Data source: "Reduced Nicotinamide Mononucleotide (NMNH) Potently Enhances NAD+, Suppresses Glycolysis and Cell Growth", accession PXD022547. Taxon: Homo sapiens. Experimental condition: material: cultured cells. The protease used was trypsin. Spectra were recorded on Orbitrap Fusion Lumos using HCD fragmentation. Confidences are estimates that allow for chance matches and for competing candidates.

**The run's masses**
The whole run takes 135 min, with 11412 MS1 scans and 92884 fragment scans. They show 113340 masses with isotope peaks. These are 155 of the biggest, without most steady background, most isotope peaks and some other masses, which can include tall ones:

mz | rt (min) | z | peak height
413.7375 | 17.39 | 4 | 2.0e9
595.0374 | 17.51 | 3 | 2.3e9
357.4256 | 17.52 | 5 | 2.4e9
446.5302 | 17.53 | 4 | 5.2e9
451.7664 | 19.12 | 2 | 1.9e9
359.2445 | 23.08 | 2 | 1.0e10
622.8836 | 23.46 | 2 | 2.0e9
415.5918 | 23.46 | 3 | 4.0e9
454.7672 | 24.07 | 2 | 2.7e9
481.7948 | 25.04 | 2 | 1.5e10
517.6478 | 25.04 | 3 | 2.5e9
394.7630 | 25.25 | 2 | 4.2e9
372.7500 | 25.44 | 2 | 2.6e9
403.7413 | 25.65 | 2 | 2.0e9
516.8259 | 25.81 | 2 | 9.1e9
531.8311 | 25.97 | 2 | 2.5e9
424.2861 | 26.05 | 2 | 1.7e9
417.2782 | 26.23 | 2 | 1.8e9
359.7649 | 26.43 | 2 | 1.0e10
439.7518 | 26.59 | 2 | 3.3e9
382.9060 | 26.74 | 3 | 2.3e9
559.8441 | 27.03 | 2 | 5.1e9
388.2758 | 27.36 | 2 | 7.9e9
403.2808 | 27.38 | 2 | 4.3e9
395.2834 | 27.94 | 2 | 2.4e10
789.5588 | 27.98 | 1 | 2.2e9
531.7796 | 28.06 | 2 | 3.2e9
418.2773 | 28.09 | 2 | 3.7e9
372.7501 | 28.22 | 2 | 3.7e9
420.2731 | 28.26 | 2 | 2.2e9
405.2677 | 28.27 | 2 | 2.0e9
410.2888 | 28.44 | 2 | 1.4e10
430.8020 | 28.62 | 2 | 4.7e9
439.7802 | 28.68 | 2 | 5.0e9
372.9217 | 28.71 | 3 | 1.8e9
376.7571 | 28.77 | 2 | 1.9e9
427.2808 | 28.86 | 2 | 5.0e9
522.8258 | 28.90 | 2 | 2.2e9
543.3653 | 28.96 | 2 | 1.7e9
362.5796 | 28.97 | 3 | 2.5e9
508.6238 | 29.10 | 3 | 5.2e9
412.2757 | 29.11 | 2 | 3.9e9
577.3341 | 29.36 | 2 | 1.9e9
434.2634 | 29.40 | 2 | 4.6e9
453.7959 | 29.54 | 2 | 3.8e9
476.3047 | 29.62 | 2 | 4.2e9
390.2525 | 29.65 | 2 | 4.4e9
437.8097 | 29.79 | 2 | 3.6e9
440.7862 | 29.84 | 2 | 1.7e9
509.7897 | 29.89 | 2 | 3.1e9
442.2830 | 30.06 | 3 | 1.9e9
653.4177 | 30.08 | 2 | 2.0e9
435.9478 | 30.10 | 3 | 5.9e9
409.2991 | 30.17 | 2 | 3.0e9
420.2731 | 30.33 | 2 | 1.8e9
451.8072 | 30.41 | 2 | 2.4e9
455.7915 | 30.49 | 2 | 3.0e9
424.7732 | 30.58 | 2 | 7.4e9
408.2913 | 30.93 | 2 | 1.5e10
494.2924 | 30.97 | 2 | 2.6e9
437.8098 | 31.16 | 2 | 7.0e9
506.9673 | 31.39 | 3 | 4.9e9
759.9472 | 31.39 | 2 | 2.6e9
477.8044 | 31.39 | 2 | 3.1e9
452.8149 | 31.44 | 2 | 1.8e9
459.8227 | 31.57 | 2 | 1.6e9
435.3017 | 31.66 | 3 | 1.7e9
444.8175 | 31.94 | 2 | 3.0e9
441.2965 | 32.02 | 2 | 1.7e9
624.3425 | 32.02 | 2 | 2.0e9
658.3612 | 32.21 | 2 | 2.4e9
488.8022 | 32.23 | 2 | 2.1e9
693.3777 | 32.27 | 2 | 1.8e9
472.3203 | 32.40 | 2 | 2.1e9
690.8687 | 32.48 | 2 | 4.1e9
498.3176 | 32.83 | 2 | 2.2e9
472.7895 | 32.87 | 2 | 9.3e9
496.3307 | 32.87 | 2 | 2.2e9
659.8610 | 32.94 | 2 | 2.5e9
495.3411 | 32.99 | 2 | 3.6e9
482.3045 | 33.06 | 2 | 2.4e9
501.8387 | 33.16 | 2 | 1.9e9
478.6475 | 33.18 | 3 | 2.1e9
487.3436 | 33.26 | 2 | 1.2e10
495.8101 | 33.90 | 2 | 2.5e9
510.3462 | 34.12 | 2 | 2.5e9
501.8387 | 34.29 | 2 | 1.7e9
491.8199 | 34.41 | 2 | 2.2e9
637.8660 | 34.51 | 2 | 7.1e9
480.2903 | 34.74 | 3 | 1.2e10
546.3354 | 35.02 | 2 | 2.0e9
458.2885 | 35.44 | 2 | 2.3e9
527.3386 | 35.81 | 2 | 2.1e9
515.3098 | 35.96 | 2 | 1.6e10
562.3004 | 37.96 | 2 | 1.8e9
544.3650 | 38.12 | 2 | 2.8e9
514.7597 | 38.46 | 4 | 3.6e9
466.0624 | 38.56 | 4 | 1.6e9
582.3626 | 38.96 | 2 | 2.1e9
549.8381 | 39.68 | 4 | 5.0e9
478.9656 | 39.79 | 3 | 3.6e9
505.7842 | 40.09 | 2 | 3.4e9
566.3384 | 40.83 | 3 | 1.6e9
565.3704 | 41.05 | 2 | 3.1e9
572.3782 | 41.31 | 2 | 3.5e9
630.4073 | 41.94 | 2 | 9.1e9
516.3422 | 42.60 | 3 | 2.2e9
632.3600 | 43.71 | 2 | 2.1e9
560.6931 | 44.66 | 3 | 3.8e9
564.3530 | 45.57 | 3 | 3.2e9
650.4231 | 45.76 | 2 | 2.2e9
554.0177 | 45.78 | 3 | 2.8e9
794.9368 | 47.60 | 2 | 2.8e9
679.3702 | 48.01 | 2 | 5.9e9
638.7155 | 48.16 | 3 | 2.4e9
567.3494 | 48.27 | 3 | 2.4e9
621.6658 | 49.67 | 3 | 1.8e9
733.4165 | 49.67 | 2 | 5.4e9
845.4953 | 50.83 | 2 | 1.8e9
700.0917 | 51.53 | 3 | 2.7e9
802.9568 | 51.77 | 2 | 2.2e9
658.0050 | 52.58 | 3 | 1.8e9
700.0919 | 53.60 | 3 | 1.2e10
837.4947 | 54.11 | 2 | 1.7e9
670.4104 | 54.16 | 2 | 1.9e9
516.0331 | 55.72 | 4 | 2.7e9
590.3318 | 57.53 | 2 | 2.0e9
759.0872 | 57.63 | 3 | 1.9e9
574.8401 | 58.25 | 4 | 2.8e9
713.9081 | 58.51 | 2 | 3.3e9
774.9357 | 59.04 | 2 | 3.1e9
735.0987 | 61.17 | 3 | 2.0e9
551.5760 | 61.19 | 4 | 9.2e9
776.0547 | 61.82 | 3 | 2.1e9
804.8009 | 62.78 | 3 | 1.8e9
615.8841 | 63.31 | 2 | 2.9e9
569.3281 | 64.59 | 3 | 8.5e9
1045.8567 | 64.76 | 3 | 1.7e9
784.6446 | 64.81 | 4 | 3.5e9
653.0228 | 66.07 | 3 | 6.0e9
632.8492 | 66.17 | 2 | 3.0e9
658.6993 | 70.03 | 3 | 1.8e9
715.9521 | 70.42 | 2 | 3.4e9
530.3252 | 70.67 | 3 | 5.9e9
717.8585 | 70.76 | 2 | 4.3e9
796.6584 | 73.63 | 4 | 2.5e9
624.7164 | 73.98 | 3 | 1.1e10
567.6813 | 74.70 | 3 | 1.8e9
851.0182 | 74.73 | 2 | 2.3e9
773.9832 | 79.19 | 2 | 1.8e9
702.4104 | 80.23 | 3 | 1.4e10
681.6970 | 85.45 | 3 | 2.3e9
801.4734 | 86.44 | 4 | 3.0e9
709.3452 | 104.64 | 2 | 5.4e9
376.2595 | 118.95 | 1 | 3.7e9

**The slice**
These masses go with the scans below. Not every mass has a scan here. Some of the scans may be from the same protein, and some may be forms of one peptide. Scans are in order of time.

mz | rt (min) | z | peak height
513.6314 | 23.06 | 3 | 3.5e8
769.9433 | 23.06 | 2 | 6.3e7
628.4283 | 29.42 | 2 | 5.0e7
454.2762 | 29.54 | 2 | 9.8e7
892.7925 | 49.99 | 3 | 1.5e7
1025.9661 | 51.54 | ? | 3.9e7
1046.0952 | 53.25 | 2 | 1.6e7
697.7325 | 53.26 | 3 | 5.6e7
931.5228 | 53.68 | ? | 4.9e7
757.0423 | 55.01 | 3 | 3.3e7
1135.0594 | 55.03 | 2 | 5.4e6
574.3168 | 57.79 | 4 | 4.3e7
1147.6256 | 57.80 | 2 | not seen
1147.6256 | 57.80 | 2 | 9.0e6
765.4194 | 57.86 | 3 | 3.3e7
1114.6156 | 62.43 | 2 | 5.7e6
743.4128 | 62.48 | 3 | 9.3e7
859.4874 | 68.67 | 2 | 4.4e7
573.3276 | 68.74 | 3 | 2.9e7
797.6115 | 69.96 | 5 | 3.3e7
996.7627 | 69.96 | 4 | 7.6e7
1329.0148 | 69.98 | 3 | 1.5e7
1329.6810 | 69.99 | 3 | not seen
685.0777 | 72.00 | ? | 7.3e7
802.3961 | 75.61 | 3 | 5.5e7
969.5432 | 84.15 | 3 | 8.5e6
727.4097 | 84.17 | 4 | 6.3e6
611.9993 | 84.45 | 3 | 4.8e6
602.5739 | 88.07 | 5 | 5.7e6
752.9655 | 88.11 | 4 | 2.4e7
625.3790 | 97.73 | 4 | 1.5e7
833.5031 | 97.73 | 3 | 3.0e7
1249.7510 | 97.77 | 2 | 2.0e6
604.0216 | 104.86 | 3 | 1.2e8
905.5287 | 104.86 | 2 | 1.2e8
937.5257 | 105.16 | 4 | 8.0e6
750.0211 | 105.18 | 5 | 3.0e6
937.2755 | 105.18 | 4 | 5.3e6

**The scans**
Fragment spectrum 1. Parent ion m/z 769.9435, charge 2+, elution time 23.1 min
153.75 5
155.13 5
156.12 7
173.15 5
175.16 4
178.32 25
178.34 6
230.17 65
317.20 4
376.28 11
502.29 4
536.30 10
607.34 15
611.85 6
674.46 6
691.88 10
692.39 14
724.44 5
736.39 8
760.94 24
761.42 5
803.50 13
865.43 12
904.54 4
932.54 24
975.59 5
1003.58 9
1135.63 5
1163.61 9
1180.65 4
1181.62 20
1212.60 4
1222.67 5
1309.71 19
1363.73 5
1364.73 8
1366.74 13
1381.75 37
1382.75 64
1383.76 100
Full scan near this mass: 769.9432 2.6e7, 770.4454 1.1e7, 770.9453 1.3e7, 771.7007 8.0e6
Fragment ions: [(230.17, "whole tag"), (317.20, "b1+"), (376.28, "y1+"), (502.29, "b5++"), (536.30, "y2+"), (607.34, "y3+"), (611.85, "y6++"), (674.46, "b2+"), (736.39, "y4+"), (760.94, "prec-H2O++"), (761.42, "prec-NH3++"), (803.50, "b3+"), (865.43, "y5+"), (932.54, "b4+"), (975.59, "a5+"), (1003.58, "b5+"), (1163.61, "b6+")]
Best hit: (tmt)-SK(tmt)EEAC(cam)K(tmt) [almost certain, 99%]

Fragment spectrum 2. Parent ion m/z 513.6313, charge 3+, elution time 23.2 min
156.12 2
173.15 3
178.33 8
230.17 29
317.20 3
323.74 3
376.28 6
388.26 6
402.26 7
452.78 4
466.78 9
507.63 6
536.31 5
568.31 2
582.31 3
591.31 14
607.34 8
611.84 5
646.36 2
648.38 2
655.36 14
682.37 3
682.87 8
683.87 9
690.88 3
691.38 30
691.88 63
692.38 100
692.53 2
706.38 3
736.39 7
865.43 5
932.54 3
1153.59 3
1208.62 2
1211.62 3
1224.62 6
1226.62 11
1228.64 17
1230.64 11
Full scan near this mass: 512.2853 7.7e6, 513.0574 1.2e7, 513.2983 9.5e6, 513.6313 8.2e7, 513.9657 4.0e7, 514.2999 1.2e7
Same neutral mass as scan 1, at another charge and at about the same time. Recurring here: that scan's b1+, b4+, y1+, y2+, y3+, y4+, y5+ and y6++.
Fragment ions: [(230.17, "whole tag"), (317.20, "b1+"), (376.28, "y1+"), (402.26, "b3++"), (466.78, "b4++"), (507.63, "prec-H2O+++"), (536.31, "y2+"), (582.31, "b6++"), (607.34, "y3+"), (611.84, "y6++"), (736.39, "y4+"), (865.43, "y5+"), (932.54, "b4+")]
Best hit: (tmt)-SK(tmt)EEAC(cam)K(tmt) [almost certain, 99%]

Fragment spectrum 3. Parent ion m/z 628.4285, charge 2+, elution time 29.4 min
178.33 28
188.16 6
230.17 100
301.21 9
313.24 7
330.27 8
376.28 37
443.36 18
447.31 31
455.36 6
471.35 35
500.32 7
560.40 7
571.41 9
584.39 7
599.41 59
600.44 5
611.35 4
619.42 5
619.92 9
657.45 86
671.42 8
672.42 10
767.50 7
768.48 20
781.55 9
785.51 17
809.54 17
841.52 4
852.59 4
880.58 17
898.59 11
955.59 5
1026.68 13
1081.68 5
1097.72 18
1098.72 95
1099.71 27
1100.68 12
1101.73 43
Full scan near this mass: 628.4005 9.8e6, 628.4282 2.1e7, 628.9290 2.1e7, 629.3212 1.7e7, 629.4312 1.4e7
Fragment ions: [(230.17, "whole tag"), (330.27, "a1+"), (376.28, "y1+"), (443.36, "a2+"), (447.31, "y2+"), (471.35, "b2+"), (560.40, "y3+"), (571.41, "a3+"), (599.41, "b3+"), (619.42, "prec-H2O++"), (619.92, "prec-NH3++"), (657.45, "y4+"), (768.48, "y5-NH3+"), (781.55, "a5+"), (785.51, "y5+"), (809.54, "b5+"), (852.59, "a6+"), (880.58, "b6+"), (898.59, "y6+")]
Best hit: K(tmt)IQPLAK(tmt) [highly likely, 90%]

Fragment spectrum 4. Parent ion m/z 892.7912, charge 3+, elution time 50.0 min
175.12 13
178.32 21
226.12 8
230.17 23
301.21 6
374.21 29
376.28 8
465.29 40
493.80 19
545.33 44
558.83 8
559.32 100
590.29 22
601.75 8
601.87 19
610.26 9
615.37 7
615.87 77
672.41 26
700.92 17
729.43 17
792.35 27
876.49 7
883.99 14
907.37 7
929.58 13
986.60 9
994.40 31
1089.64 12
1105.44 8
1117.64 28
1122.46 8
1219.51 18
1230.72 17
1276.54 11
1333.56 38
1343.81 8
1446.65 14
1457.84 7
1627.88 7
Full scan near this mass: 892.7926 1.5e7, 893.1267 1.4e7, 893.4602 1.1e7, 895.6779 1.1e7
Fragment ions: [(175.12, "y1+"), (226.12, "int(PQ)"), (230.17, "whole tag"), (374.21, "y3+"), (465.29, "b5++"), (493.80, "b6++"), (559.32, "b7++"), (590.29, "y5+"), (601.75, "y11-NH3++"), (610.26, "y11++"), (615.87, "b8++"), (672.41, "b9++"), (700.92, "b10++"), (729.43, "b11++"), (792.35, "y7+"), (907.37, "y8+"), (929.58, "b5+"), (986.60, "b6+"), (994.40, "y9+"), (1089.64, "a7+"), (1105.44, "y10-NH3+"), (1117.64, "b7+"), (1122.46, "y10+"), (1219.51, "y11+"), (1230.72, "b8+"), (1276.54, "y12+"), (1333.56, "y13+"), (1343.81, "b9+"), (1446.65, "y14+")]
Best hit: (tmt)-VK(tmt)GADGMILGGPQSDSDTDAQR [almost certain, 99%]

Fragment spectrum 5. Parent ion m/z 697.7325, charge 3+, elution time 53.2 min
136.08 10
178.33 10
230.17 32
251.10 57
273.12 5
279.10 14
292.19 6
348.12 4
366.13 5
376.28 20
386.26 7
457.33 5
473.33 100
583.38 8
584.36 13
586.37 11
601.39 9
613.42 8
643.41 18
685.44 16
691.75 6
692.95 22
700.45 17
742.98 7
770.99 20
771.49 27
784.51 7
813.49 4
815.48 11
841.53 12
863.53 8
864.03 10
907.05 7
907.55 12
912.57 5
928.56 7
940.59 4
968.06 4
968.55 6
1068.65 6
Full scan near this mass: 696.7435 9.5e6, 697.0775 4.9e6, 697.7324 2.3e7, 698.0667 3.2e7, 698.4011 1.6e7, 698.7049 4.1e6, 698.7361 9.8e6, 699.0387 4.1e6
Fragment ions: [(136.08, "Imm-Y"), (230.17, "whole tag"), (251.10, "a2+"), (273.12, "int(SGQ)"), (279.10, "b2+"), (348.12, "b3-H2O+"), (366.13, "b3+"), (376.28, "y1+"), (457.33, "int(VK(tmt))"), (473.33, "y2+"), (583.38, "y3-H2O+"), (584.36, "y3-NH3+"), (586.37, "int(K(tmt)LD)"), (601.39, "y3+"), (613.42, "int(GVVK(tmt))"), (643.41, "y7++"), (685.44, "int(VK(tmt)LD)"), (692.95, "y8++"), (700.45, "y4+"), (770.99, "y10++"), (771.49, "y10++ isotope"), (815.48, "y5+"), (863.53, "y12++"), (864.03, "y12++ isotope"), (907.05, "y13++"), (907.55, "y13++ isotope"), (928.56, "y6+")]
Best hit: DYSGQGVVK(tmt)LDVQPK(tmt) [almost certain, 99%]

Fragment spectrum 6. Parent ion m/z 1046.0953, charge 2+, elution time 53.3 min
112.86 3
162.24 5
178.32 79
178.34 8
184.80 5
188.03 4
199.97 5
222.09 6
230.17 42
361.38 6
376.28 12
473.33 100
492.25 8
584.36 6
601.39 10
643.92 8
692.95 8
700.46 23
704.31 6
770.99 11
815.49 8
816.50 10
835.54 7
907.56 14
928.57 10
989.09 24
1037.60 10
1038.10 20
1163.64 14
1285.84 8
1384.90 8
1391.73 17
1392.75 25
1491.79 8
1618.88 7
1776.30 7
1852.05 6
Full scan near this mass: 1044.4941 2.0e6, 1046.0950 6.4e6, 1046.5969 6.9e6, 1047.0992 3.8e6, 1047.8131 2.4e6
The same neutral mass as scan 5, at another charge and at about the same time. Recurring here: scan 5's y1+, y2+, y3+, y4+, y5+, y6+, y8++ and y10++.
Fragment ions: [(230.17, "whole tag"), (376.28, "y1+"), (473.33, "y2+"), (584.36, "y3-NH3+"), (601.39, "y3+"), (692.95, "y8++"), (700.46, "y4+"), (770.99, "y10++"), (815.49, "y5+"), (928.57, "y6+"), (1037.60, "prec-NH3++"), (1038.10, "prec-NH3++ isotope"), (1163.64, "b9+"), (1285.84, "y7+"), (1384.90, "y8+"), (1391.73, "b11+"), (1392.75, "b11+ isotope"), (1618.88, "b13+")]
Best hit: DYSGQGVVK(tmt)LDVQPK(tmt) [almost certain, 99%]

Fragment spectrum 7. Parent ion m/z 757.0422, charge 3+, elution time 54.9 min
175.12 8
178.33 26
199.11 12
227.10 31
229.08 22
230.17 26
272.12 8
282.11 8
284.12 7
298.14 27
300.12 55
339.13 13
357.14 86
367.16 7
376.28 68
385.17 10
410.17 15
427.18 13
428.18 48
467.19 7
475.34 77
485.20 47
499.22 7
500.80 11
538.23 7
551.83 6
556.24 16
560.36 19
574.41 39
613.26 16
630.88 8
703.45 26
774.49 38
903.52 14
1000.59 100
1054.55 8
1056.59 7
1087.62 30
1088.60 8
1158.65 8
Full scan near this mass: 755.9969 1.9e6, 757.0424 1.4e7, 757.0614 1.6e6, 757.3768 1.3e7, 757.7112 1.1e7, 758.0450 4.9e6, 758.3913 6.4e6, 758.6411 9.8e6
Fragment ions: [(199.11, "int(PE-CO)"), (227.10, "int(PE)"), (229.08, "b2+"), (230.17, "whole tag"), (272.12, "a3+"), (282.11, "b3-H2O+"), (284.12, "int(GPE)"), (298.14, "int(PEA)"), (300.12, "b3+"), (339.13, "b4-H2O+"), (357.14, "b4+"), (376.28, "y1+"), (385.17, "int(PEAS)"), (410.17, "b5-H2O+"), (427.18, "int(PEAE)"), (428.18, "b5+"), (467.19, "b6-H2O+"), (475.34, "y2+"), (485.20, "b6+"), (500.80, "y7++"), (538.23, "b7-H2O+"), (556.24, "b7+"), (574.41, "y3+"), (613.26, "b8+"), (703.45, "y4+"), (774.49, "y5+"), (1000.59, "y7+"), (1087.62, "y8+"), (1158.65, "y9+")]
Best hit: (ac)-GEAGAGAGASGGPEASPEAEVVK(tmt) [almost certain, 99%]

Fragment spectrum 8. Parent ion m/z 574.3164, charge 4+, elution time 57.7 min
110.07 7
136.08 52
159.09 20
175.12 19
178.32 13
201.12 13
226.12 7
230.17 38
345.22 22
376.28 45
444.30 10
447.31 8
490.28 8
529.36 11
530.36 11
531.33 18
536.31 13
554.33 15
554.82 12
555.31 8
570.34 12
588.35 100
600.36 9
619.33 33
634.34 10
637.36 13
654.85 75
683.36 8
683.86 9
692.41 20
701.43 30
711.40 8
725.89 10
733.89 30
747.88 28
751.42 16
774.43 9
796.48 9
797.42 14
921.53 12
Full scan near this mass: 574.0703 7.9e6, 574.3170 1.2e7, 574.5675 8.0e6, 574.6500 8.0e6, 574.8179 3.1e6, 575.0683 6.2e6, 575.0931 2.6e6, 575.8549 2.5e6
Fragment ions: [(110.07, "Imm-H"), (159.09, "Imm-W"), (175.12, "y1+"), (201.12, "a2+"), (230.17, "whole tag"), (345.22, "y3+"), (444.30, "y4+"), (490.28, "b6++"), (531.33, "y5+"), (570.34, "y6-H2O+"), (588.35, "y6+"), (619.33, "b8++"), (654.85, "b9++"), (701.43, "y7+"), (747.88, "b10++"), (797.42, "b11++")]
Best hit: DIQQHK(tmt)EEAWVIGSVVAR [almost certain, 99%]

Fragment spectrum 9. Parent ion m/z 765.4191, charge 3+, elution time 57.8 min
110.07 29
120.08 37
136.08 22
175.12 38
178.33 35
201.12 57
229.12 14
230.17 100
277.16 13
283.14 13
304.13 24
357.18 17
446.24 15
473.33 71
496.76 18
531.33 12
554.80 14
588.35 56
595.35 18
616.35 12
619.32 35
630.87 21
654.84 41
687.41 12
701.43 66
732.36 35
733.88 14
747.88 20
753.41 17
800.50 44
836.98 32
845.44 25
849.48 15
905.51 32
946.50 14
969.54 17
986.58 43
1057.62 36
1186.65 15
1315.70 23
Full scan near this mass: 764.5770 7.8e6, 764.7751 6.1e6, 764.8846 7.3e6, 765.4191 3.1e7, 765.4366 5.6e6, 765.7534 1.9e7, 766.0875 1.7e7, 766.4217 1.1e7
Same neutral mass as scan 8, in a different charge state and at about the same time. Recurring here: scan 8's b8++, b9++, b10++, y1+, y5+, y6+ and y7+.
Fragment ions: [(110.07, "Imm-H"), (175.12, "y1+"), (201.12, "a2+"), (229.12, "b2+"), (230.17, "whole tag"), (357.18, "b3+"), (531.33, "y5+"), (554.80, "b7++"), (588.35, "y6+"), (616.35, "int(K(tmt)EE)"), (619.32, "b8++"), (654.84, "b9++"), (701.43, "y7+"), (747.88, "b10++"), (753.41, "int(HK(tmt)EE)"), (800.50, "y8+"), (836.98, "y13++"), (845.44, "b12-NH3++"), (905.51, "y14++"), (969.54, "y15++"), (986.58, "y9+"), (1057.62, "y10+"), (1186.65, "y11+"), (1315.70, "y12+")]
Best hit: DIQQHK(tmt)EEAWVIGSVVAR [almost certain, 99%]

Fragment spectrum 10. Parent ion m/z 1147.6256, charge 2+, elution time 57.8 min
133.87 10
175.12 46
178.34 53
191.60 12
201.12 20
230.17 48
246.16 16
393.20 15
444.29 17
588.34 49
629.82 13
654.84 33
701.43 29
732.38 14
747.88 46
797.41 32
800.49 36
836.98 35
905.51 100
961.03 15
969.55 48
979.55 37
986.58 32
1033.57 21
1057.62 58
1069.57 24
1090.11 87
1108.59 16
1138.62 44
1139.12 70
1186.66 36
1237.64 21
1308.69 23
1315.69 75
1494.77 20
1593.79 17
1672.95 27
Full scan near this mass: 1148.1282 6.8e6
Same neutral mass as scan 8, at another charge and at about the same time. The peaks in common include that scan's b9++, b10++, b11++, y1+, y4+, y6+ and y7+.
Fragment ions: [(175.12, "y1+"), (201.12, "a2+"), (230.17, "whole tag"), (246.16, "y2+"), (444.29, "y4+"), (588.34, "y6+"), (654.84, "b9++"), (701.43, "y7+"), (747.88, "b10++"), (797.41, "b11++"), (800.49, "y8+"), (836.98, "y13++"), (905.51, "y14++"), (961.03, "y15-NH3++"), (969.55, "y15++"), (979.55, "b6+"), (986.58, "y9+"), (1033.57, "y16++"), (1057.62, "y10+"), (1090.11, "y17++"), (1108.59, "b7+"), (1138.62, "prec-H2O++"), (1139.12, "prec-NH3++"), (1186.66, "y11+"), (1237.64, "b8+"), (1308.69, "b9+"), (1315.69, "y12+"), (1494.77, "b10+"), (1672.95, "y13+")]
Best hit: DIQQHK(tmt)EEAWVIGSVVAR [almost certain, 99%]

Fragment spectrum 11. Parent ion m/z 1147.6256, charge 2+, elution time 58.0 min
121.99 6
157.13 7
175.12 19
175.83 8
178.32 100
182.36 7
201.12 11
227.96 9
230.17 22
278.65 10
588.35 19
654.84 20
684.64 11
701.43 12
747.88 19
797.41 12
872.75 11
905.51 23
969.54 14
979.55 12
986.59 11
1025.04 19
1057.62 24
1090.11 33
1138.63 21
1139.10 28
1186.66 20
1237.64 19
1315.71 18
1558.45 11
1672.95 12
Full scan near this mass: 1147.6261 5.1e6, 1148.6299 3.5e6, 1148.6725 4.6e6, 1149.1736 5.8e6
Same precursor as scan 10 and at about the same time. Recurring here: scan 10's y9+, y10+, y11+, y12+, y13+, y14++, y15++ and y17++.
Fragment ions: [(175.12, "y1+"), (201.12, "a2+"), (230.17, "whole tag"), (588.35, "y6+"), (654.84, "b9++"), (701.43, "y7+"), (747.88, "b10++"), (797.41, "b11++"), (905.51, "y14++"), (969.54, "y15++"), (979.55, "b6+"), (986.59, "y9+"), (1025.04, "b16++"), (1057.62, "y10+"), (1090.11, "y17++"), (1138.63, "prec-H2O++"), (1139.10, "prec-NH3++"), (1186.66, "y11+"), (1237.64, "b8+"), (1315.71, "y12+"), (1672.95, "y13+")]
Best hit: DIQQHK(tmt)EEAWVIGSVVAR [almost certain, 99%]

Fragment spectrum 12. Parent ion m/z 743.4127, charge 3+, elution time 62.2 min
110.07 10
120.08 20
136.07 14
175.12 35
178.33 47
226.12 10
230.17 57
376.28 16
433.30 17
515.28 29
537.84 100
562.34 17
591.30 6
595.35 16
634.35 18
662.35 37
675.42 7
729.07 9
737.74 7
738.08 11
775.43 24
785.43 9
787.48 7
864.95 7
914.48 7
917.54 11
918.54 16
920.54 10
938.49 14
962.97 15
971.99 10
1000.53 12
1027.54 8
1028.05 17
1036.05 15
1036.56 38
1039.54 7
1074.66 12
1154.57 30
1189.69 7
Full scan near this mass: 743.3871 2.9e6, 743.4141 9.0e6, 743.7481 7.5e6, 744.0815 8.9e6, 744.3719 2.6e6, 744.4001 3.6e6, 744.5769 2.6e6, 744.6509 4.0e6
Fragment ions: [(120.08, "Imm-F"), (136.07, "Imm-Y"), (175.12, "y1+"), (230.17, "whole tag"), (515.28, "b3+"), (537.84, "y7++"), (595.35, "y8++"), (634.35, "a4+"), (662.35, "b4+"), (737.74, "prec-NH3+++"), (738.08, "prec-NH3+++ isotope"), (775.43, "b5+"), (864.95, "b11++"), (914.48, "b12++"), (938.49, "b6+"), (1027.54, "b14++"), (1028.05, "b14++ isotope"), (1039.54, "b7+"), (1074.66, "y7+"), (1154.57, "b8+"), (1189.69, "y8+")]
Best hit: (tmt)-GNNFLYTN(deam)GK(tmt)C(cam)VILR [almost certain, 99%]

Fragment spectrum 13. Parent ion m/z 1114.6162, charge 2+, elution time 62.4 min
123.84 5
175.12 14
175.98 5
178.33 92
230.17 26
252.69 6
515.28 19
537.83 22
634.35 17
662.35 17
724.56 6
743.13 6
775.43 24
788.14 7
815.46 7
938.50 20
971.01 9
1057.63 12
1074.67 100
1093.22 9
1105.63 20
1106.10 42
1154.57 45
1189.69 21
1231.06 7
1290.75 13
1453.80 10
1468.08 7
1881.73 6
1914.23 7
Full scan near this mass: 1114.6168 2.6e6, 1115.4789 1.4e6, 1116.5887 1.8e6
Same neutral mass as scan 12, in a different charge state and at about the same time. The peaks in common include that scan's b4+, b5+, b6+, b8+, y1+, y7+, y7++ and y8+.
Fragment ions: [(175.12, "y1+"), (230.17, "whole tag"), (515.28, "b3+"), (537.83, "y7++"), (634.35, "a4+"), (662.35, "b4+"), (775.43, "b5+"), (938.50, "b6+"), (971.01, "b13++"), (1057.63, "y7-NH3+"), (1074.67, "y7+"), (1105.63, "prec-H2O++"), (1106.10, "prec-NH3++"), (1154.57, "b8+"), (1189.69, "y8+"), (1290.75, "y9+"), (1453.80, "y10+")]
Best hit: (tmt)-GNNFLYTN(deam)GK(tmt)C(cam)VILR [almost certain, 99%]

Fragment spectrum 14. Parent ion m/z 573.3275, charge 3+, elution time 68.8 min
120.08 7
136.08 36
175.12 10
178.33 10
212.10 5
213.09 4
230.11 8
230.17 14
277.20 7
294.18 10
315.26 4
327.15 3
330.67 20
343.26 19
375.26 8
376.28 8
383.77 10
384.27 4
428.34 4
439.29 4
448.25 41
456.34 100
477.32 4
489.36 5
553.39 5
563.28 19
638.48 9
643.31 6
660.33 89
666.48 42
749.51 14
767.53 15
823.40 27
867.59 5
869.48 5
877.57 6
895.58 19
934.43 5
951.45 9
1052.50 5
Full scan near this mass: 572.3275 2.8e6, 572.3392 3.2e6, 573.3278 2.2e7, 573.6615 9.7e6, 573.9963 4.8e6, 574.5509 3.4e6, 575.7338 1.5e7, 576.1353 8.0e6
Fragment ions: [(136.08, "Imm-Y"), (175.12, "y1+"), (212.10, "int(TQ-H2O)"), (213.09, "int(PD)"), (230.11, "int(TQ)"), (230.17, "whole tag"), (315.26, "a1+"), (330.67, "y6++"), (343.26, "b1+"), (428.34, "a2+"), (448.25, "y4+"), (456.34, "b2+"), (553.39, "b3+"), (563.28, "y5+"), (638.48, "a4+"), (643.31, "y6-NH3+"), (660.33, "y6+"), (666.48, "b4+"), (749.51, "b5-H2O+"), (767.53, "b5+"), (823.40, "y7+"), (867.59, "a6+"), (877.57, "b6-H2O+"), (895.58, "b6+"), (934.43, "y8-NH3+"), (951.45, "y8+"), (1052.50, "y9+")]
Best hit: (tmt)-LLPLTQYPDSSVR [almost certain, 99%]

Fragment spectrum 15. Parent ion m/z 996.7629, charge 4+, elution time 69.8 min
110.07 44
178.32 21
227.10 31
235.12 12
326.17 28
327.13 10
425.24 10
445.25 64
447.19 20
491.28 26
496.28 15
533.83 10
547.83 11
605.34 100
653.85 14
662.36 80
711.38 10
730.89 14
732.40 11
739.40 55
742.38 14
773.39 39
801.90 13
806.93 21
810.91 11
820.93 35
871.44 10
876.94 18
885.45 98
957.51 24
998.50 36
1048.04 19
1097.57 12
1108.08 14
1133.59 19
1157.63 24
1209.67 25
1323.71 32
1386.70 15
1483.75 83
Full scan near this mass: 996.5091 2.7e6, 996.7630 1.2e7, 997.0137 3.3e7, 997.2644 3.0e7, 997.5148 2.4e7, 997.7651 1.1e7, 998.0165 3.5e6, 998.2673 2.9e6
Fragment ions: [(110.07, "Imm-H"), (227.10, "int(EP)"), (235.12, "int(HP)"), (326.17, "int(PEV)"), (327.13, "int(DNP)"), (425.24, "int(PEVV)"), (445.25, "y4+"), (447.19, "int(PGYE)"), (491.28, "b4++"), (496.28, "int(PEVVA)"), (547.83, "b5++"), (605.34, "b6++"), (653.85, "b7-NH3++"), (662.36, "b7++"), (730.89, "b9-NH3++"), (739.40, "b9++"), (742.38, "y16++"), (773.39, "y8+"), (801.90, "y17-H2O++"), (810.91, "y17++"), (820.93, "b10++"), (876.94, "b11-NH3++"), (885.45, "b11++"), (957.51, "y10+"), (998.50, "b13++"), (1048.04, "b14++"), (1097.57, "b15++"), (1108.08, "y23++"), (1157.63, "y12+"), (1209.67, "b6+"), (1323.71, "b7+"), (1386.70, "y15+"), (1483.75, "y16+")]
Best hit: (tmt)-K(tmt)C(cam)FSIDNPGYEPEVVAVHPGGDTVAIGGVDGNVR [almost certain, 99%]

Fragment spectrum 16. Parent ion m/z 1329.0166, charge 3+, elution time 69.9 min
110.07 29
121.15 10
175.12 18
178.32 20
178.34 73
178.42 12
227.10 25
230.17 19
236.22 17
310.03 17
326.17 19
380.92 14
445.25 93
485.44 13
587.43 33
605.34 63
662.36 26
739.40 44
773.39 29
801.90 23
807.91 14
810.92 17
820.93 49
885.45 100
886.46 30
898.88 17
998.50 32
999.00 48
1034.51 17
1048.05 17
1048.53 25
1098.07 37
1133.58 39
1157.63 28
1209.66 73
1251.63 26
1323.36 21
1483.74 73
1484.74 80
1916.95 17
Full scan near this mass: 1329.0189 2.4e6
Fragment ions: [(110.07, "Imm-H"), (175.12, "y1+"), (227.10, "int(EP)"), (230.17, "whole tag"), (326.17, "int(PEV)"), (445.25, "y4+"), (587.43, "b1+"), (605.34, "b6++"), (662.36, "b7++"), (739.40, "b9++"), (773.39, "y8+"), (801.90, "y17-H2O++"), (810.92, "y17++"), (820.93, "b10++"), (885.45, "b11++"), (886.46, "y9+"), (998.50, "b13++"), (999.00, "b13++ isotope"), (1048.05, "b14++"), (1157.63, "y12+"), (1209.66, "b6+"), (1483.74, "y16+"), (1484.74, "y16+ isotope")]
Best hit: (tmt)-K(tmt)C(cam)FSIDNPGYEPEVVAVHPGGDTVAIGGVDGNVR picked at isotope +1 [highly likely, 90%]

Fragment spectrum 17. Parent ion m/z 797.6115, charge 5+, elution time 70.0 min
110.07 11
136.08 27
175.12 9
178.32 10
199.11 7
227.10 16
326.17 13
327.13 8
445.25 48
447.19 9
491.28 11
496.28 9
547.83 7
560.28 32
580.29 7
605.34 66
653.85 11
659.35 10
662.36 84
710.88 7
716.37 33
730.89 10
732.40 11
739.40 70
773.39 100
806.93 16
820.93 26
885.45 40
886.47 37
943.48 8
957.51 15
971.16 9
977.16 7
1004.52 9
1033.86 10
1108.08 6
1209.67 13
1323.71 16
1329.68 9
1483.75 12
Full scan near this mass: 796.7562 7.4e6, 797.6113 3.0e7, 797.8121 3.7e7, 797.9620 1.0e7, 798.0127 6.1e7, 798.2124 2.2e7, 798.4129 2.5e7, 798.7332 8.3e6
The same neutral mass as scan 15, in a different charge state and at about the same time. Shared peaks include that scan's b9++, b10++, b11++, y4+, y8+, y10+, y16+ and y23++.
Fragment ions: [(110.07, "Imm-H"), (136.08, "Imm-Y"), (175.12, "y1+"), (199.11, "int(EP-CO)"), (227.10, "int(EP)"), (326.17, "int(PEV)"), (327.13, "int(DNP)"), (445.25, "y4+"), (447.19, "int(PGYE)"), (491.28, "b4++"), (496.28, "int(PEVVA)"), (547.83, "b5++"), (560.28, "y5+"), (605.34, "b6++"), (653.85, "b7-NH3++"), (659.35, "y6+"), (662.36, "b7++"), (710.88, "b8++"), (716.37, "y7+"), (730.89, "b9-NH3++"), (739.40, "b9++"), (773.39, "y8+"), (820.93, "b10++"), (885.45, "b11++"), (886.47, "y9+"), (957.51, "y10+"), (1108.08, "y23++"), (1209.67, "b6+"), (1323.71, "b7+"), (1329.68, "y14+"), (1483.75, "y16+")]
Best hit: (tmt)-K(tmt)C(cam)FSIDNPGYEPEVVAVHPGGDTVAIGGVDGNVR [almost certain, 99%]

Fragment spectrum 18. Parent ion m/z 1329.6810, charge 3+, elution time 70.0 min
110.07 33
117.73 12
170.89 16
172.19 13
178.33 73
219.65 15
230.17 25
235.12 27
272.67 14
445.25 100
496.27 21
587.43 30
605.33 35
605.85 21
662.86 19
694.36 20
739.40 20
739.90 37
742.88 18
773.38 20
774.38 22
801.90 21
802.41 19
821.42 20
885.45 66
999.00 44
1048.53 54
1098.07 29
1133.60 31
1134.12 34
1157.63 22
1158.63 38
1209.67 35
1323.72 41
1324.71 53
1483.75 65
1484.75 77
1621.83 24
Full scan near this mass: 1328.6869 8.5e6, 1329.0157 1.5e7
Fragment ions: [(110.07, "Imm-H"), (230.17, "whole tag"), (235.12, "int(HP)"), (445.25, "y4+"), (587.43, "b1+"), (605.33, "b6++"), (662.86, "b7++"), (739.90, "b9++"), (773.38, "y8+"), (774.38, "y8+ isotope"), (801.90, "y17-H2O++"), (802.41, "y17-NH3++"), (821.42, "b10++"), (999.00, "b13++"), (1048.53, "b14++"), (1098.07, "b15++"), (1133.60, "b16++"), (1157.63, "y12+"), (1158.63, "y12+ isotope"), (1209.67, "b6+"), (1324.71, "b7+"), (1483.75, "y16+"), (1484.75, "y16+ isotope")]
Best hit: (tmt)-K(tmt)C(cam)FSIDN(deam)PGYEPEVVAVHPGGDTVAIGGVDGNVR picked at isotope +2 [more likely than not, 70%]; else (tmt)-K(tmt)C(cam)FSIDNPGYEPEVVAVHPGGDTVAIGGVDGNVR picked at isotope +3 [less likely, 20%]
Either deamidation, or the instrument picked a heavier isotope.

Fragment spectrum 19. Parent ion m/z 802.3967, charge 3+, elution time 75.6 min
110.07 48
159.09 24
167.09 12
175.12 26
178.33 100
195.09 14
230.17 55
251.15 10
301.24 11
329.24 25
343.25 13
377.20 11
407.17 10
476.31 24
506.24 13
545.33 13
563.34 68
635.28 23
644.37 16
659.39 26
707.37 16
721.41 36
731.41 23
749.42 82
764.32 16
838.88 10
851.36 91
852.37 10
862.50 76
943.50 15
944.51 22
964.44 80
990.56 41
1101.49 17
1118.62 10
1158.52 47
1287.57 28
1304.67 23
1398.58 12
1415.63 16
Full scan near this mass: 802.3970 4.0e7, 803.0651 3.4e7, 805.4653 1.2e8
Fragment ions: [(110.07, "Imm-H"), (159.09, "Imm-W"), (167.09, "int(GH-CO)"), (175.12, "y1+"), (195.09, "int(GH)"), (230.17, "whole tag"), (251.15, "int(HL)"), (301.24, "a1+"), (329.24, "b1+"), (377.20, "y3+"), (476.31, "b2+"), (506.24, "y4+"), (545.33, "b3-H2O+"), (563.34, "b3+"), (635.28, "y5+"), (731.41, "b4-H2O+"), (749.42, "b4+"), (764.32, "y6+"), (851.36, "y7+"), (862.50, "b5+"), (964.44, "y8+"), (990.56, "b6+"), (1101.49, "y9+"), (1118.62, "b7+"), (1158.52, "y10+"), (1287.57, "y11+"), (1304.67, "b9+"), (1398.58, "y12-NH3+"), (1415.63, "y12+")]
Best hit: (tmt)-VFSWLQQEGHLSEEEMAR [almost certain, 99%]

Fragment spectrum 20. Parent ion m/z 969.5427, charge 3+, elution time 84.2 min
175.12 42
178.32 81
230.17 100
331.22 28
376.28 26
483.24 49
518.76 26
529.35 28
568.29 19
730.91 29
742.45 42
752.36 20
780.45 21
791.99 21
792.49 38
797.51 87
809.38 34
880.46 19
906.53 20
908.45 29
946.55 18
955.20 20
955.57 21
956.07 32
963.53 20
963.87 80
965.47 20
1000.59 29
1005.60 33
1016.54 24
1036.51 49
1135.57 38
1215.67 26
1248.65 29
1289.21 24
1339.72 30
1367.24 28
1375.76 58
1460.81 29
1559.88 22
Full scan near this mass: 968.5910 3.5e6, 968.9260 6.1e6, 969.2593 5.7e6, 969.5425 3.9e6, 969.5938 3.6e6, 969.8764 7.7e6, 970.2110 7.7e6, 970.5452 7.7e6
Fragment ions: [(175.12, "y1+"), (230.17, "whole tag"), (331.22, "b1+"), (529.35, "y4+"), (730.91, "y10++"), (752.36, "b4+"), (780.45, "y11++"), (809.38, "b5+"), (880.46, "a6+"), (908.45, "b6+"), (963.53, "prec-H2O+++"), (963.87, "prec-NH3+++"), (965.47, "b7+"), (1016.54, "y8+"), (1036.51, "b8+"), (1135.57, "b9+"), (1248.65, "b10+"), (1460.81, "y10+"), (1559.88, "y11+")]
Best hit: (tmt)-TFNC(cam)GVGAVLVVSK(tmt)EQTEQILR [almost certain, 99%]

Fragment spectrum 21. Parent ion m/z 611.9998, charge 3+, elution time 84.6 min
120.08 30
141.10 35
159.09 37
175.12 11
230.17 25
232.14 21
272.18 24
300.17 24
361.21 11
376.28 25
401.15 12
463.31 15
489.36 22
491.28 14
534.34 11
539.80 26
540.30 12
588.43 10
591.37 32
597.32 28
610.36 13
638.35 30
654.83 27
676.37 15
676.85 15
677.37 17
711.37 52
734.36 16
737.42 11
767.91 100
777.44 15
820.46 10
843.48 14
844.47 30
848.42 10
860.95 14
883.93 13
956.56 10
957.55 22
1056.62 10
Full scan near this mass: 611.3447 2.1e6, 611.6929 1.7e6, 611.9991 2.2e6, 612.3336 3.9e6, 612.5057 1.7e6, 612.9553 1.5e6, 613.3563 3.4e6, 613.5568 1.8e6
Fragment ions: [(159.09, "Imm-W"), (175.12, "y1+"), (230.17, "whole tag"), (272.18, "a2+"), (300.17, "b2+"), (539.80, "y6++"), (597.32, "y7++"), (654.83, "y8++"), (711.37, "y9++"), (767.91, "y10++"), (860.95, "y11++")]
Best hit: LWLLDDSK(tmt)SWWR [almost certain, 99%]

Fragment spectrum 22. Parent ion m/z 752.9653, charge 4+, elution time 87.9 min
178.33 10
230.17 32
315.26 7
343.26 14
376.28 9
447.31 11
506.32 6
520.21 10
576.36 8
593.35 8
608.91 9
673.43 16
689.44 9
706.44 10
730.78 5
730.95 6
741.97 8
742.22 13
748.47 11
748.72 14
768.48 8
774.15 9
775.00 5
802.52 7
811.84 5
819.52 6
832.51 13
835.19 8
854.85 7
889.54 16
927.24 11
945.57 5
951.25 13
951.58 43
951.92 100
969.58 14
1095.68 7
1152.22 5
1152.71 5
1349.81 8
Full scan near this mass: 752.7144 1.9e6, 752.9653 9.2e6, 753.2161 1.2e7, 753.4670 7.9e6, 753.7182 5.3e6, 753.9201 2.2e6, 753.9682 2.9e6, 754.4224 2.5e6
Fragment ions: [(230.17, "whole tag"), (315.26, "a1+"), (343.26, "b1+"), (376.28, "y1+"), (447.31, "y2+"), (506.32, "b2+"), (576.36, "y3+"), (593.35, "b3+"), (608.91, "y7++"), (673.43, "y8++"), (689.44, "y4+"), (706.44, "b4+"), (730.78, "y14+++"), (730.95, "y9++"), (748.47, "prec-H2O++++"), (748.72, "prec-NH3++++"), (768.48, "y15+++"), (774.15, "b15+++"), (775.00, "b10++"), (811.84, "b16+++"), (819.52, "b5+"), (832.51, "b11++"), (835.19, "y17+++"), (854.85, "b17+++"), (889.54, "y18+++"), (1095.68, "y14++"), (1152.22, "y15++")]
Best hit: (tmt)-LYSILGTTLK(tmt)DEGK(tmt)LLEAK(tmt) [almost certain, 99%]

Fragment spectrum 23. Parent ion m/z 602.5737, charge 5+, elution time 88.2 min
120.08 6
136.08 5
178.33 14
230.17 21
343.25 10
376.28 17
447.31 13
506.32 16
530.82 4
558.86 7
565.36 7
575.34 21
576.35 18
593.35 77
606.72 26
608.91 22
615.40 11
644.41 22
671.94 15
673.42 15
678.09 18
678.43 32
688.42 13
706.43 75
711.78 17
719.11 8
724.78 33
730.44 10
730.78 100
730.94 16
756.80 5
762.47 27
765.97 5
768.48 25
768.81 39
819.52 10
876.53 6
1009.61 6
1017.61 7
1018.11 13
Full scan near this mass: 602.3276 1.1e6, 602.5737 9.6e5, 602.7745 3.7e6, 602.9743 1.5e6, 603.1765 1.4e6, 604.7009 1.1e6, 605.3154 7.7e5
The same neutral mass as scan 22, in a different charge state and at about the same time. Shared peaks include scan 22's y1+, y2+, y3+, y7++, y8++, y9++, y14+++ and y15+++.
Fragment ions: [(136.08, "Imm-Y"), (230.17, "whole tag"), (343.25, "b1+"), (376.28, "y1+"), (447.31, "y2+"), (506.32, "b2+"), (565.36, "a3+"), (575.34, "b3-H2O+"), (576.35, "y3+"), (593.35, "b3+"), (606.72, "y10+++"), (608.91, "y7++"), (644.41, "y11+++"), (673.42, "y8++"), (678.09, "y12+++"), (678.43, "y12+++ isotope"), (688.42, "b4-H2O+"), (706.43, "b4+"), (711.78, "y13+++"), (730.78, "y14+++"), (730.94, "y9++"), (768.48, "y15+++"), (768.81, "y15+++ isotope"), (819.52, "b5+")]
Best hit: (tmt)-LYSILGTTLK(tmt)DEGK(tmt)LLEAK(tmt) [almost certain, 99%]

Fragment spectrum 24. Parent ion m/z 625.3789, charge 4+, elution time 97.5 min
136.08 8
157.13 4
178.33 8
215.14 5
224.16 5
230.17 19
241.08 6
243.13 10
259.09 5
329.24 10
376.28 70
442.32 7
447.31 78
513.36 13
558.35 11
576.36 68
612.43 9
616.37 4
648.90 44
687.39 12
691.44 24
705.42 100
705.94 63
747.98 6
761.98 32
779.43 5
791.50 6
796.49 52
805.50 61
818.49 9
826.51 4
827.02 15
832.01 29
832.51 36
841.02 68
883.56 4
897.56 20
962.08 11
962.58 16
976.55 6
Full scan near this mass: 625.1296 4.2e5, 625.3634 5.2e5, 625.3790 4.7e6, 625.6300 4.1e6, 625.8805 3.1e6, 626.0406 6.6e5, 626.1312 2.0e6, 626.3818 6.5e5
Fragment ions: [(215.14, "int(LE-CO)"), (224.16, "y2++"), (230.17, "whole tag"), (241.08, "int(EE-H2O)"), (243.13, "int(LE)"), (259.09, "int(EE)"), (329.24, "b1+"), (376.28, "y1+"), (442.32, "b2+"), (447.31, "y2+"), (513.36, "b3+"), (558.35, "y3-H2O+"), (576.36, "y3+"), (612.43, "b4+"), (648.90, "b10++"), (687.39, "y4-H2O+"), (761.98, "b12++"), (796.49, "b13-H2O++"), (805.50, "b13++"), (818.49, "y5+"), (832.01, "b14-H2O++"), (832.51, "b14-H2O++ isotope"), (841.02, "b14++"), (897.56, "b15++"), (962.08, "b16++"), (962.58, "b16++ isotope"), (976.55, "y7+")]
Best hit: (tmt)-VLAVTAIRENLISALEEAK(tmt) [almost certain, 99%]

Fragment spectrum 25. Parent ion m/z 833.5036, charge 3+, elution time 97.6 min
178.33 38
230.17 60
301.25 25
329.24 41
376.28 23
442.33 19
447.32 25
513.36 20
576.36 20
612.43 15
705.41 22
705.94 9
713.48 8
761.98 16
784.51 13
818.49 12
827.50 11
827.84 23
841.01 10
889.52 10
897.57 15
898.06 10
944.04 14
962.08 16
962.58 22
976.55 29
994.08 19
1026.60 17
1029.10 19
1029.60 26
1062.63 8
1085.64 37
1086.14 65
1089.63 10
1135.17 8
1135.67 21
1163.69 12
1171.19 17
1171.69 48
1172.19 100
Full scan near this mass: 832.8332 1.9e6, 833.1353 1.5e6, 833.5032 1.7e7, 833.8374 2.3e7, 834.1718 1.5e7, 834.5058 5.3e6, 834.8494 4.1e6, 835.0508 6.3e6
The same neutral mass as scan 24, at another charge and at about the same time. Shared peaks include that scan's b12++, b14++, b16++, y1+, y2+, y3+, y5+ and y7+.
Fragment ions: [(230.17, "whole tag"), (301.25, "a1+"), (329.24, "b1+"), (376.28, "y1+"), (442.33, "b2+"), (447.32, "y2+"), (513.36, "b3+"), (576.36, "y3+"), (612.43, "b4+"), (713.48, "b5+"), (761.98, "b12++"), (784.51, "b6+"), (818.49, "y5+"), (827.50, "prec-H2O+++"), (827.84, "prec-NH3+++"), (841.01, "b14++"), (889.52, "y6+"), (944.04, "y15++"), (962.08, "b16++"), (962.58, "b16++ isotope"), (976.55, "y7+"), (1026.60, "b17++"), (1029.10, "y17++"), (1029.60, "y17++ isotope"), (1085.64, "y18++"), (1086.14, "y18++ isotope"), (1089.63, "y8+")]
Best hit: (tmt)-VLAVTAIRENLISALEEAK(tmt) [almost certain, 99%]

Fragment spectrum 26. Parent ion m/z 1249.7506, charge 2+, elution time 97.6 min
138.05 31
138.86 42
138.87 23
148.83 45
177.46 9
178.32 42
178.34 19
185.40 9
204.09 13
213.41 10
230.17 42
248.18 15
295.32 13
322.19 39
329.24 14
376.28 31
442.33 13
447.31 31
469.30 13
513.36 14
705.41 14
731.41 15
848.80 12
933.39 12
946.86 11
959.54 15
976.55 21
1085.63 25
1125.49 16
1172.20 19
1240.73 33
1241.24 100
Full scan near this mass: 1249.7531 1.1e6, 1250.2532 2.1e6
Same neutral mass as scan 24, in a different charge state and at about the same time. Recurring here: that scan's b1+, b2+, b3+, y1+, y2+ and y7+.
Fragment ions: [(230.17, "whole tag"), (329.24, "b1+"), (376.28, "y1+"), (442.33, "b2+"), (447.31, "y2+"), (513.36, "b3+"), (705.41, "y4+"), (959.54, "y7-NH3+"), (976.55, "y7+"), (1085.63, "y18++"), (1240.73, "prec-H2O++"), (1241.24, "prec-NH3++")]
Best hit: (tmt)-VLAVTAIRENLISALEEAK(tmt) [highly likely, 90%]

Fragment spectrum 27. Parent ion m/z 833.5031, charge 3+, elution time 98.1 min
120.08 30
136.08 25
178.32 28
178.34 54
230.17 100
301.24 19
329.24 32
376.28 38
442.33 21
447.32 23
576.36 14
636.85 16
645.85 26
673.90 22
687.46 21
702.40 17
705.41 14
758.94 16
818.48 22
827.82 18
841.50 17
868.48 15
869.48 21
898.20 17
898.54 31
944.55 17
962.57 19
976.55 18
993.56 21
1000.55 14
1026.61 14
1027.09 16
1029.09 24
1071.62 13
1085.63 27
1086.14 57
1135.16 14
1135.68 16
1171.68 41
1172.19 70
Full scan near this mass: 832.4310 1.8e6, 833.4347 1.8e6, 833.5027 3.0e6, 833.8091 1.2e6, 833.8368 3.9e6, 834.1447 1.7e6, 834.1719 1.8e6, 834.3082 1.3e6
Same neutral mass as scan 26, at another charge and at about the same time. Shared peaks include that scan's b1+, b2+, y1+, y2+, y4+, y7+ and y18++.
Fragment ions: [(230.17, "whole tag"), (301.24, "a1+"), (329.24, "b1+"), (376.28, "y1+"), (442.33, "b2+"), (447.32, "y2+"), (576.36, "y3+"), (705.41, "y4+"), (818.48, "y5+"), (827.82, "prec-NH3+++"), (976.55, "y7+"), (993.56, "y16++"), (1026.61, "b17++"), (1029.09, "y17++"), (1071.62, "y8-H2O+"), (1085.63, "y18++"), (1086.14, "y18++ isotope")]
Best hit: (tmt)-VLAVTAIRENLISALEEAK(tmt) [almost certain, 99%]

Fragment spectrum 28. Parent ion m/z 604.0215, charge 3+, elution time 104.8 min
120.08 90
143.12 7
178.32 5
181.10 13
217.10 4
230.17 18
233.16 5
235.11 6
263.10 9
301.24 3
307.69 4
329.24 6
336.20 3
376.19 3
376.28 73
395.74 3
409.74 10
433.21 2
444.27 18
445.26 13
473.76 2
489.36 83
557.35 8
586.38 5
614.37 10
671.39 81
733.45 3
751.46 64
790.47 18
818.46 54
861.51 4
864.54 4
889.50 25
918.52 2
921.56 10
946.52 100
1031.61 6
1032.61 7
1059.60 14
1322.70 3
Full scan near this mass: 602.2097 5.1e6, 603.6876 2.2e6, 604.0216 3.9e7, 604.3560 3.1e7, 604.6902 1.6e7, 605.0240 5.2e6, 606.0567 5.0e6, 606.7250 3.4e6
Fragment ions: [(120.08, "Imm-F"), (230.17, "whole tag"), (235.11, "int(FD-CO)"), (263.10, "int(FD)"), (301.24, "a1+"), (329.24, "b1+"), (376.19, "int(LFD)"), (376.28, "y1+"), (433.21, "int(GLFD)"), (444.27, "b2+"), (489.36, "y2+"), (557.35, "b3+"), (586.38, "y3-H2O+"), (614.37, "b4+"), (671.39, "b5+"), (733.45, "y4-H2O+"), (751.46, "y4+"), (790.47, "a6+"), (818.46, "b6+"), (861.51, "a7+"), (864.54, "y5+"), (889.50, "b7+"), (918.52, "a8+"), (921.56, "y6+"), (946.52, "b8+"), (1031.61, "a9+"), (1032.61, "a9+ isotope"), (1059.60, "b9+")]
Best hit: (tmt)-VDLGGFAGLFDLK(tmt) [almost certain, 99%]

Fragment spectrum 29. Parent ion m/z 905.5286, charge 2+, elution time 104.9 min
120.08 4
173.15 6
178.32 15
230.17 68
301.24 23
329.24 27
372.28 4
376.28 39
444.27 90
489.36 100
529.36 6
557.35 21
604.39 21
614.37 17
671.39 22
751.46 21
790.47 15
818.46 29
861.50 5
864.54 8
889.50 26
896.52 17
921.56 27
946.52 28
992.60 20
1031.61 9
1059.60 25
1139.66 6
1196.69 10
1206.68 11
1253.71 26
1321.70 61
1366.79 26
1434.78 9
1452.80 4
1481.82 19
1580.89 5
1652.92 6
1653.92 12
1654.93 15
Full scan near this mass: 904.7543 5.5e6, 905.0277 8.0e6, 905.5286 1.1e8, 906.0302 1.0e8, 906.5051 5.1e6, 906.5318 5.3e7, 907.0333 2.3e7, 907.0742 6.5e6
Same neutral mass as scan 28, at another charge and at about the same time. Recurring here: that scan's b7+, b8+, b9+, y1+, y2+, y4+, y5+ and y6+.
Fragment ions: [(120.08, "Imm-F"), (230.17, "whole tag"), (301.24, "a1+"), (329.24, "b1+"), (376.28, "y1+"), (444.27, "b2+"), (489.36, "y2+"), (529.36, "a3+"), (557.35, "b3+"), (604.39, "y3+"), (614.37, "b4+"), (671.39, "b5+"), (751.46, "y4+"), (790.47, "a6+"), (818.46, "b6+"), (861.50, "a7+"), (864.54, "y5+"), (889.50, "b7+"), (896.52, "prec-H2O++"), (921.56, "y6+"), (946.52, "b8+"), (992.60, "y7+"), (1031.61, "a9+"), (1059.60, "b9+"), (1139.66, "y8+"), (1196.69, "y9+"), (1206.68, "b10+"), (1253.71, "y10+"), (1321.70, "b11+"), (1366.79, "y11+"), (1434.78, "b12+"), (1481.82, "y12+")]
Best hit: (tmt)-VDLGGFAGLFDLK(tmt) [almost certain, 99%]

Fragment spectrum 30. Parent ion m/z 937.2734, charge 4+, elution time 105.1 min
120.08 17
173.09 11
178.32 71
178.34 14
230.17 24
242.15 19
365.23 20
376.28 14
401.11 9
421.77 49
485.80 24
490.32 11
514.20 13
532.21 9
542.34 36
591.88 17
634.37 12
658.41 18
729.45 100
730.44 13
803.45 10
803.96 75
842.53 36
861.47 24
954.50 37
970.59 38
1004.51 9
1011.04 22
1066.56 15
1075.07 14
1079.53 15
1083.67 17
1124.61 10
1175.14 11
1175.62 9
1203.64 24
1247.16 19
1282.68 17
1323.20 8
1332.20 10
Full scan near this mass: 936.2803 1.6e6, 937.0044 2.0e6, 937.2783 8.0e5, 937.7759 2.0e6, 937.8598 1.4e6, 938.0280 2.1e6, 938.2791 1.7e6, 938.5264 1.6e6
Fragment ions: [(120.08, "Imm-F"), (230.17, "whole tag"), (242.15, "int(LQ)"), (490.32, "b2+"), (634.37, "y3+"), (658.41, "b4+"), (729.45, "b5+"), (803.45, "int(C(cam)WVK(tmt))"), (803.96, "y9++"), (842.53, "b6+"), (861.47, "y10++"), (954.50, "y12++"), (970.59, "b7+"), (1011.04, "y13++"), (1066.56, "y14-NH3++"), (1075.07, "y14++"), (1079.53, "y6+"), (1083.67, "b8+"), (1124.61, "y15++"), (1175.14, "y16++"), (1203.64, "y17++"), (1247.16, "y18++"), (1282.68, "y19++"), (1323.20, "y20-H2O++"), (1332.20, "y20++")]
Best hit: (tmt)-IFPAALQLVASGTVQLGEN(deam)GK(tmt)IC(cam)WVK(tmt)EE [almost certain, 98%]

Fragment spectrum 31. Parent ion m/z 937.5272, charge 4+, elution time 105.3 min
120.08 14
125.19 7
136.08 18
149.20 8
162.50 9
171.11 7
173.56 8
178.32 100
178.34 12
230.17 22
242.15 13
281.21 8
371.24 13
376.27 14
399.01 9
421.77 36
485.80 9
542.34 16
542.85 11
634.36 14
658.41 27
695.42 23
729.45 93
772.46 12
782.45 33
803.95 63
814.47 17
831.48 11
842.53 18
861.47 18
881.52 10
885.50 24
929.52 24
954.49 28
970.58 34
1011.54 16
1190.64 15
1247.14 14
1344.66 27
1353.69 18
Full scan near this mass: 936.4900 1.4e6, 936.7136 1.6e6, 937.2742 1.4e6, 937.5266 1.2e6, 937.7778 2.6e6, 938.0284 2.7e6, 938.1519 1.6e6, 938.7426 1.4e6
Fragment ions: [(120.08, "Imm-F"), (230.17, "whole tag"), (634.36, "y3+"), (658.41, "b4+"), (729.45, "b5+"), (803.95, "y9++"), (842.53, "b6+"), (861.47, "y10++"), (954.49, "y12++"), (970.58, "b7+")]
Best hit: (tmt)-IFPAALQLVASGTVQLGEN(deam)GK(tmt)IC(cam)WVK(tmt)EE picked at isotope +1 [highly likely, 90%]

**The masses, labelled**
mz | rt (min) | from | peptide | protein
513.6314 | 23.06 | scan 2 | (tmt)-SK(tmt)EEAC(cam)K(tmt) | GART
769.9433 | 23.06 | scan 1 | (tmt)-SK(tmt)EEAC(cam)K(tmt) | GART
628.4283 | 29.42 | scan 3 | K(tmt)IQPLAK(tmt) | GART
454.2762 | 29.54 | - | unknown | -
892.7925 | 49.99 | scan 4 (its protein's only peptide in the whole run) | (tmt)-VK(tmt)GADGMILGGPQSDSDTDAQR | AFG2A (rests on one peptide)
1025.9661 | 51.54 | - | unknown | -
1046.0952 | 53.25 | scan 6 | DYSGQGVVK(tmt)LDVQPK(tmt) | WDR1
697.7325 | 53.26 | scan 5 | DYSGQGVVK(tmt)LDVQPK(tmt) | WDR1
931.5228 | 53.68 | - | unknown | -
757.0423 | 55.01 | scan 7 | (ac)-GEAGAGAGASGGPEASPEAEVVK(tmt) | HGH1
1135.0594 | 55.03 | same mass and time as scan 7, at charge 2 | (ac)-GEAGAGAGASGGPEASPEAEVVK(tmt) | HGH1
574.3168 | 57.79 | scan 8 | DIQQHK(tmt)EEAWVIGSVVAR | GART
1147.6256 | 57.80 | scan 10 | DIQQHK(tmt)EEAWVIGSVVAR | GART
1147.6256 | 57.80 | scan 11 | DIQQHK(tmt)EEAWVIGSVVAR | GART
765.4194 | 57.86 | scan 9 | DIQQHK(tmt)EEAWVIGSVVAR | GART
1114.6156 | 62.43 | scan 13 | (tmt)-GNNFLYTN(deam)GK(tmt)C(cam)VILR | WDR1
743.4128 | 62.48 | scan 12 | (tmt)-GNNFLYTN(deam)GK(tmt)C(cam)VILR | WDR1
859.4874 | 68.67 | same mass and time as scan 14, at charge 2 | (tmt)-LLPLTQYPDSSVR | HGH1
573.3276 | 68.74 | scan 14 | (tmt)-LLPLTQYPDSSVR | HGH1
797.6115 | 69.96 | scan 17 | (tmt)-K(tmt)C(cam)FSIDNPGYEPEVVAVHPGGDTVAIGGVDGNVR | WDR1
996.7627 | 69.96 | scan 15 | (tmt)-K(tmt)C(cam)FSIDNPGYEPEVVAVHPGGDTVAIGGVDGNVR | WDR1
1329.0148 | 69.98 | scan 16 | (tmt)-K(tmt)C(cam)FSIDNPGYEPEVVAVHPGGDTVAIGGVDGNVR picked at isotope +1 | WDR1
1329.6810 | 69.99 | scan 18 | (tmt)-K(tmt)C(cam)FSIDN(deam)PGYEPEVVAVHPGGDTVAIGGVDGNVR picked at isotope +2 (uncertain) | WDR1
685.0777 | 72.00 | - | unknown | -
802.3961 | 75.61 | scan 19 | (tmt)-VFSWLQQEGHLSEEEMAR | GART
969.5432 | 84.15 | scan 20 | (tmt)-TFNC(cam)GVGAVLVVSK(tmt)EQTEQILR | GART
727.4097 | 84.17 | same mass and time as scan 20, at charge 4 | (tmt)-TFNC(cam)GVGAVLVVSK(tmt)EQTEQILR | GART
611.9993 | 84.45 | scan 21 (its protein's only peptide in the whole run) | LWLLDDSK(tmt)SWWR | NCK1 (rests on one peptide)
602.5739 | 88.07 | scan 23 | (tmt)-LYSILGTTLK(tmt)DEGK(tmt)LLEAK(tmt) | WDR1
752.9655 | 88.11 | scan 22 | (tmt)-LYSILGTTLK(tmt)DEGK(tmt)LLEAK(tmt) | WDR1
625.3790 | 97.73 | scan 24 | (tmt)-VLAVTAIRENLISALEEAK(tmt) | GART
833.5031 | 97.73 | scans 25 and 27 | (tmt)-VLAVTAIRENLISALEEAK(tmt) | GART
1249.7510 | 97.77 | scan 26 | (tmt)-VLAVTAIRENLISALEEAK(tmt) | GART
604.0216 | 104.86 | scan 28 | (tmt)-VDLGGFAGLFDLK(tmt) | GART
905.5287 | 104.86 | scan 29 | (tmt)-VDLGGFAGLFDLK(tmt) | GART
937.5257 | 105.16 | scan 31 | (tmt)-IFPAALQLVASGTVQLGEN(deam)GK(tmt)IC(cam)WVK(tmt)EE picked at isotope +1 | GART
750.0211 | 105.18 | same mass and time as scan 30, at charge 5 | (tmt)-IFPAALQLVASGTVQLGEN(deam)GK(tmt)IC(cam)WVK(tmt)EE | GART
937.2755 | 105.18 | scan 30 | (tmt)-IFPAALQLVASGTVQLGEN(deam)GK(tmt)IC(cam)WVK(tmt)EE | GART

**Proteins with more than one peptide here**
- Scans 1, 2, 3, 8, 9, 10, 11, 19, 20, 24, 25, 26, 27, 28, 29, 30 and 31: 8 peptides of Trifunctional purine biosynthetic protein adenosine-3 (GART, P22102). These scans cover residues 163-169, 386-404, 453-459, 468-480, 712-769 and 983-1010 of its 1010 residues.
- Scans 5, 6, 12, 13, 15, 16, 17, 18, 22 and 23: 4 peptides of WD repeat-containing protein 1 (WDR1, O75083). These scans cover residues 29-43, 397-411 and 437-489 of its 606 residues.
- Scans 7 and 14: 2 peptides of Protein HGH1 homolog (HGH1, Q9BTY7). These scans cover residues 2-24 and 204-216 of its 390 residues.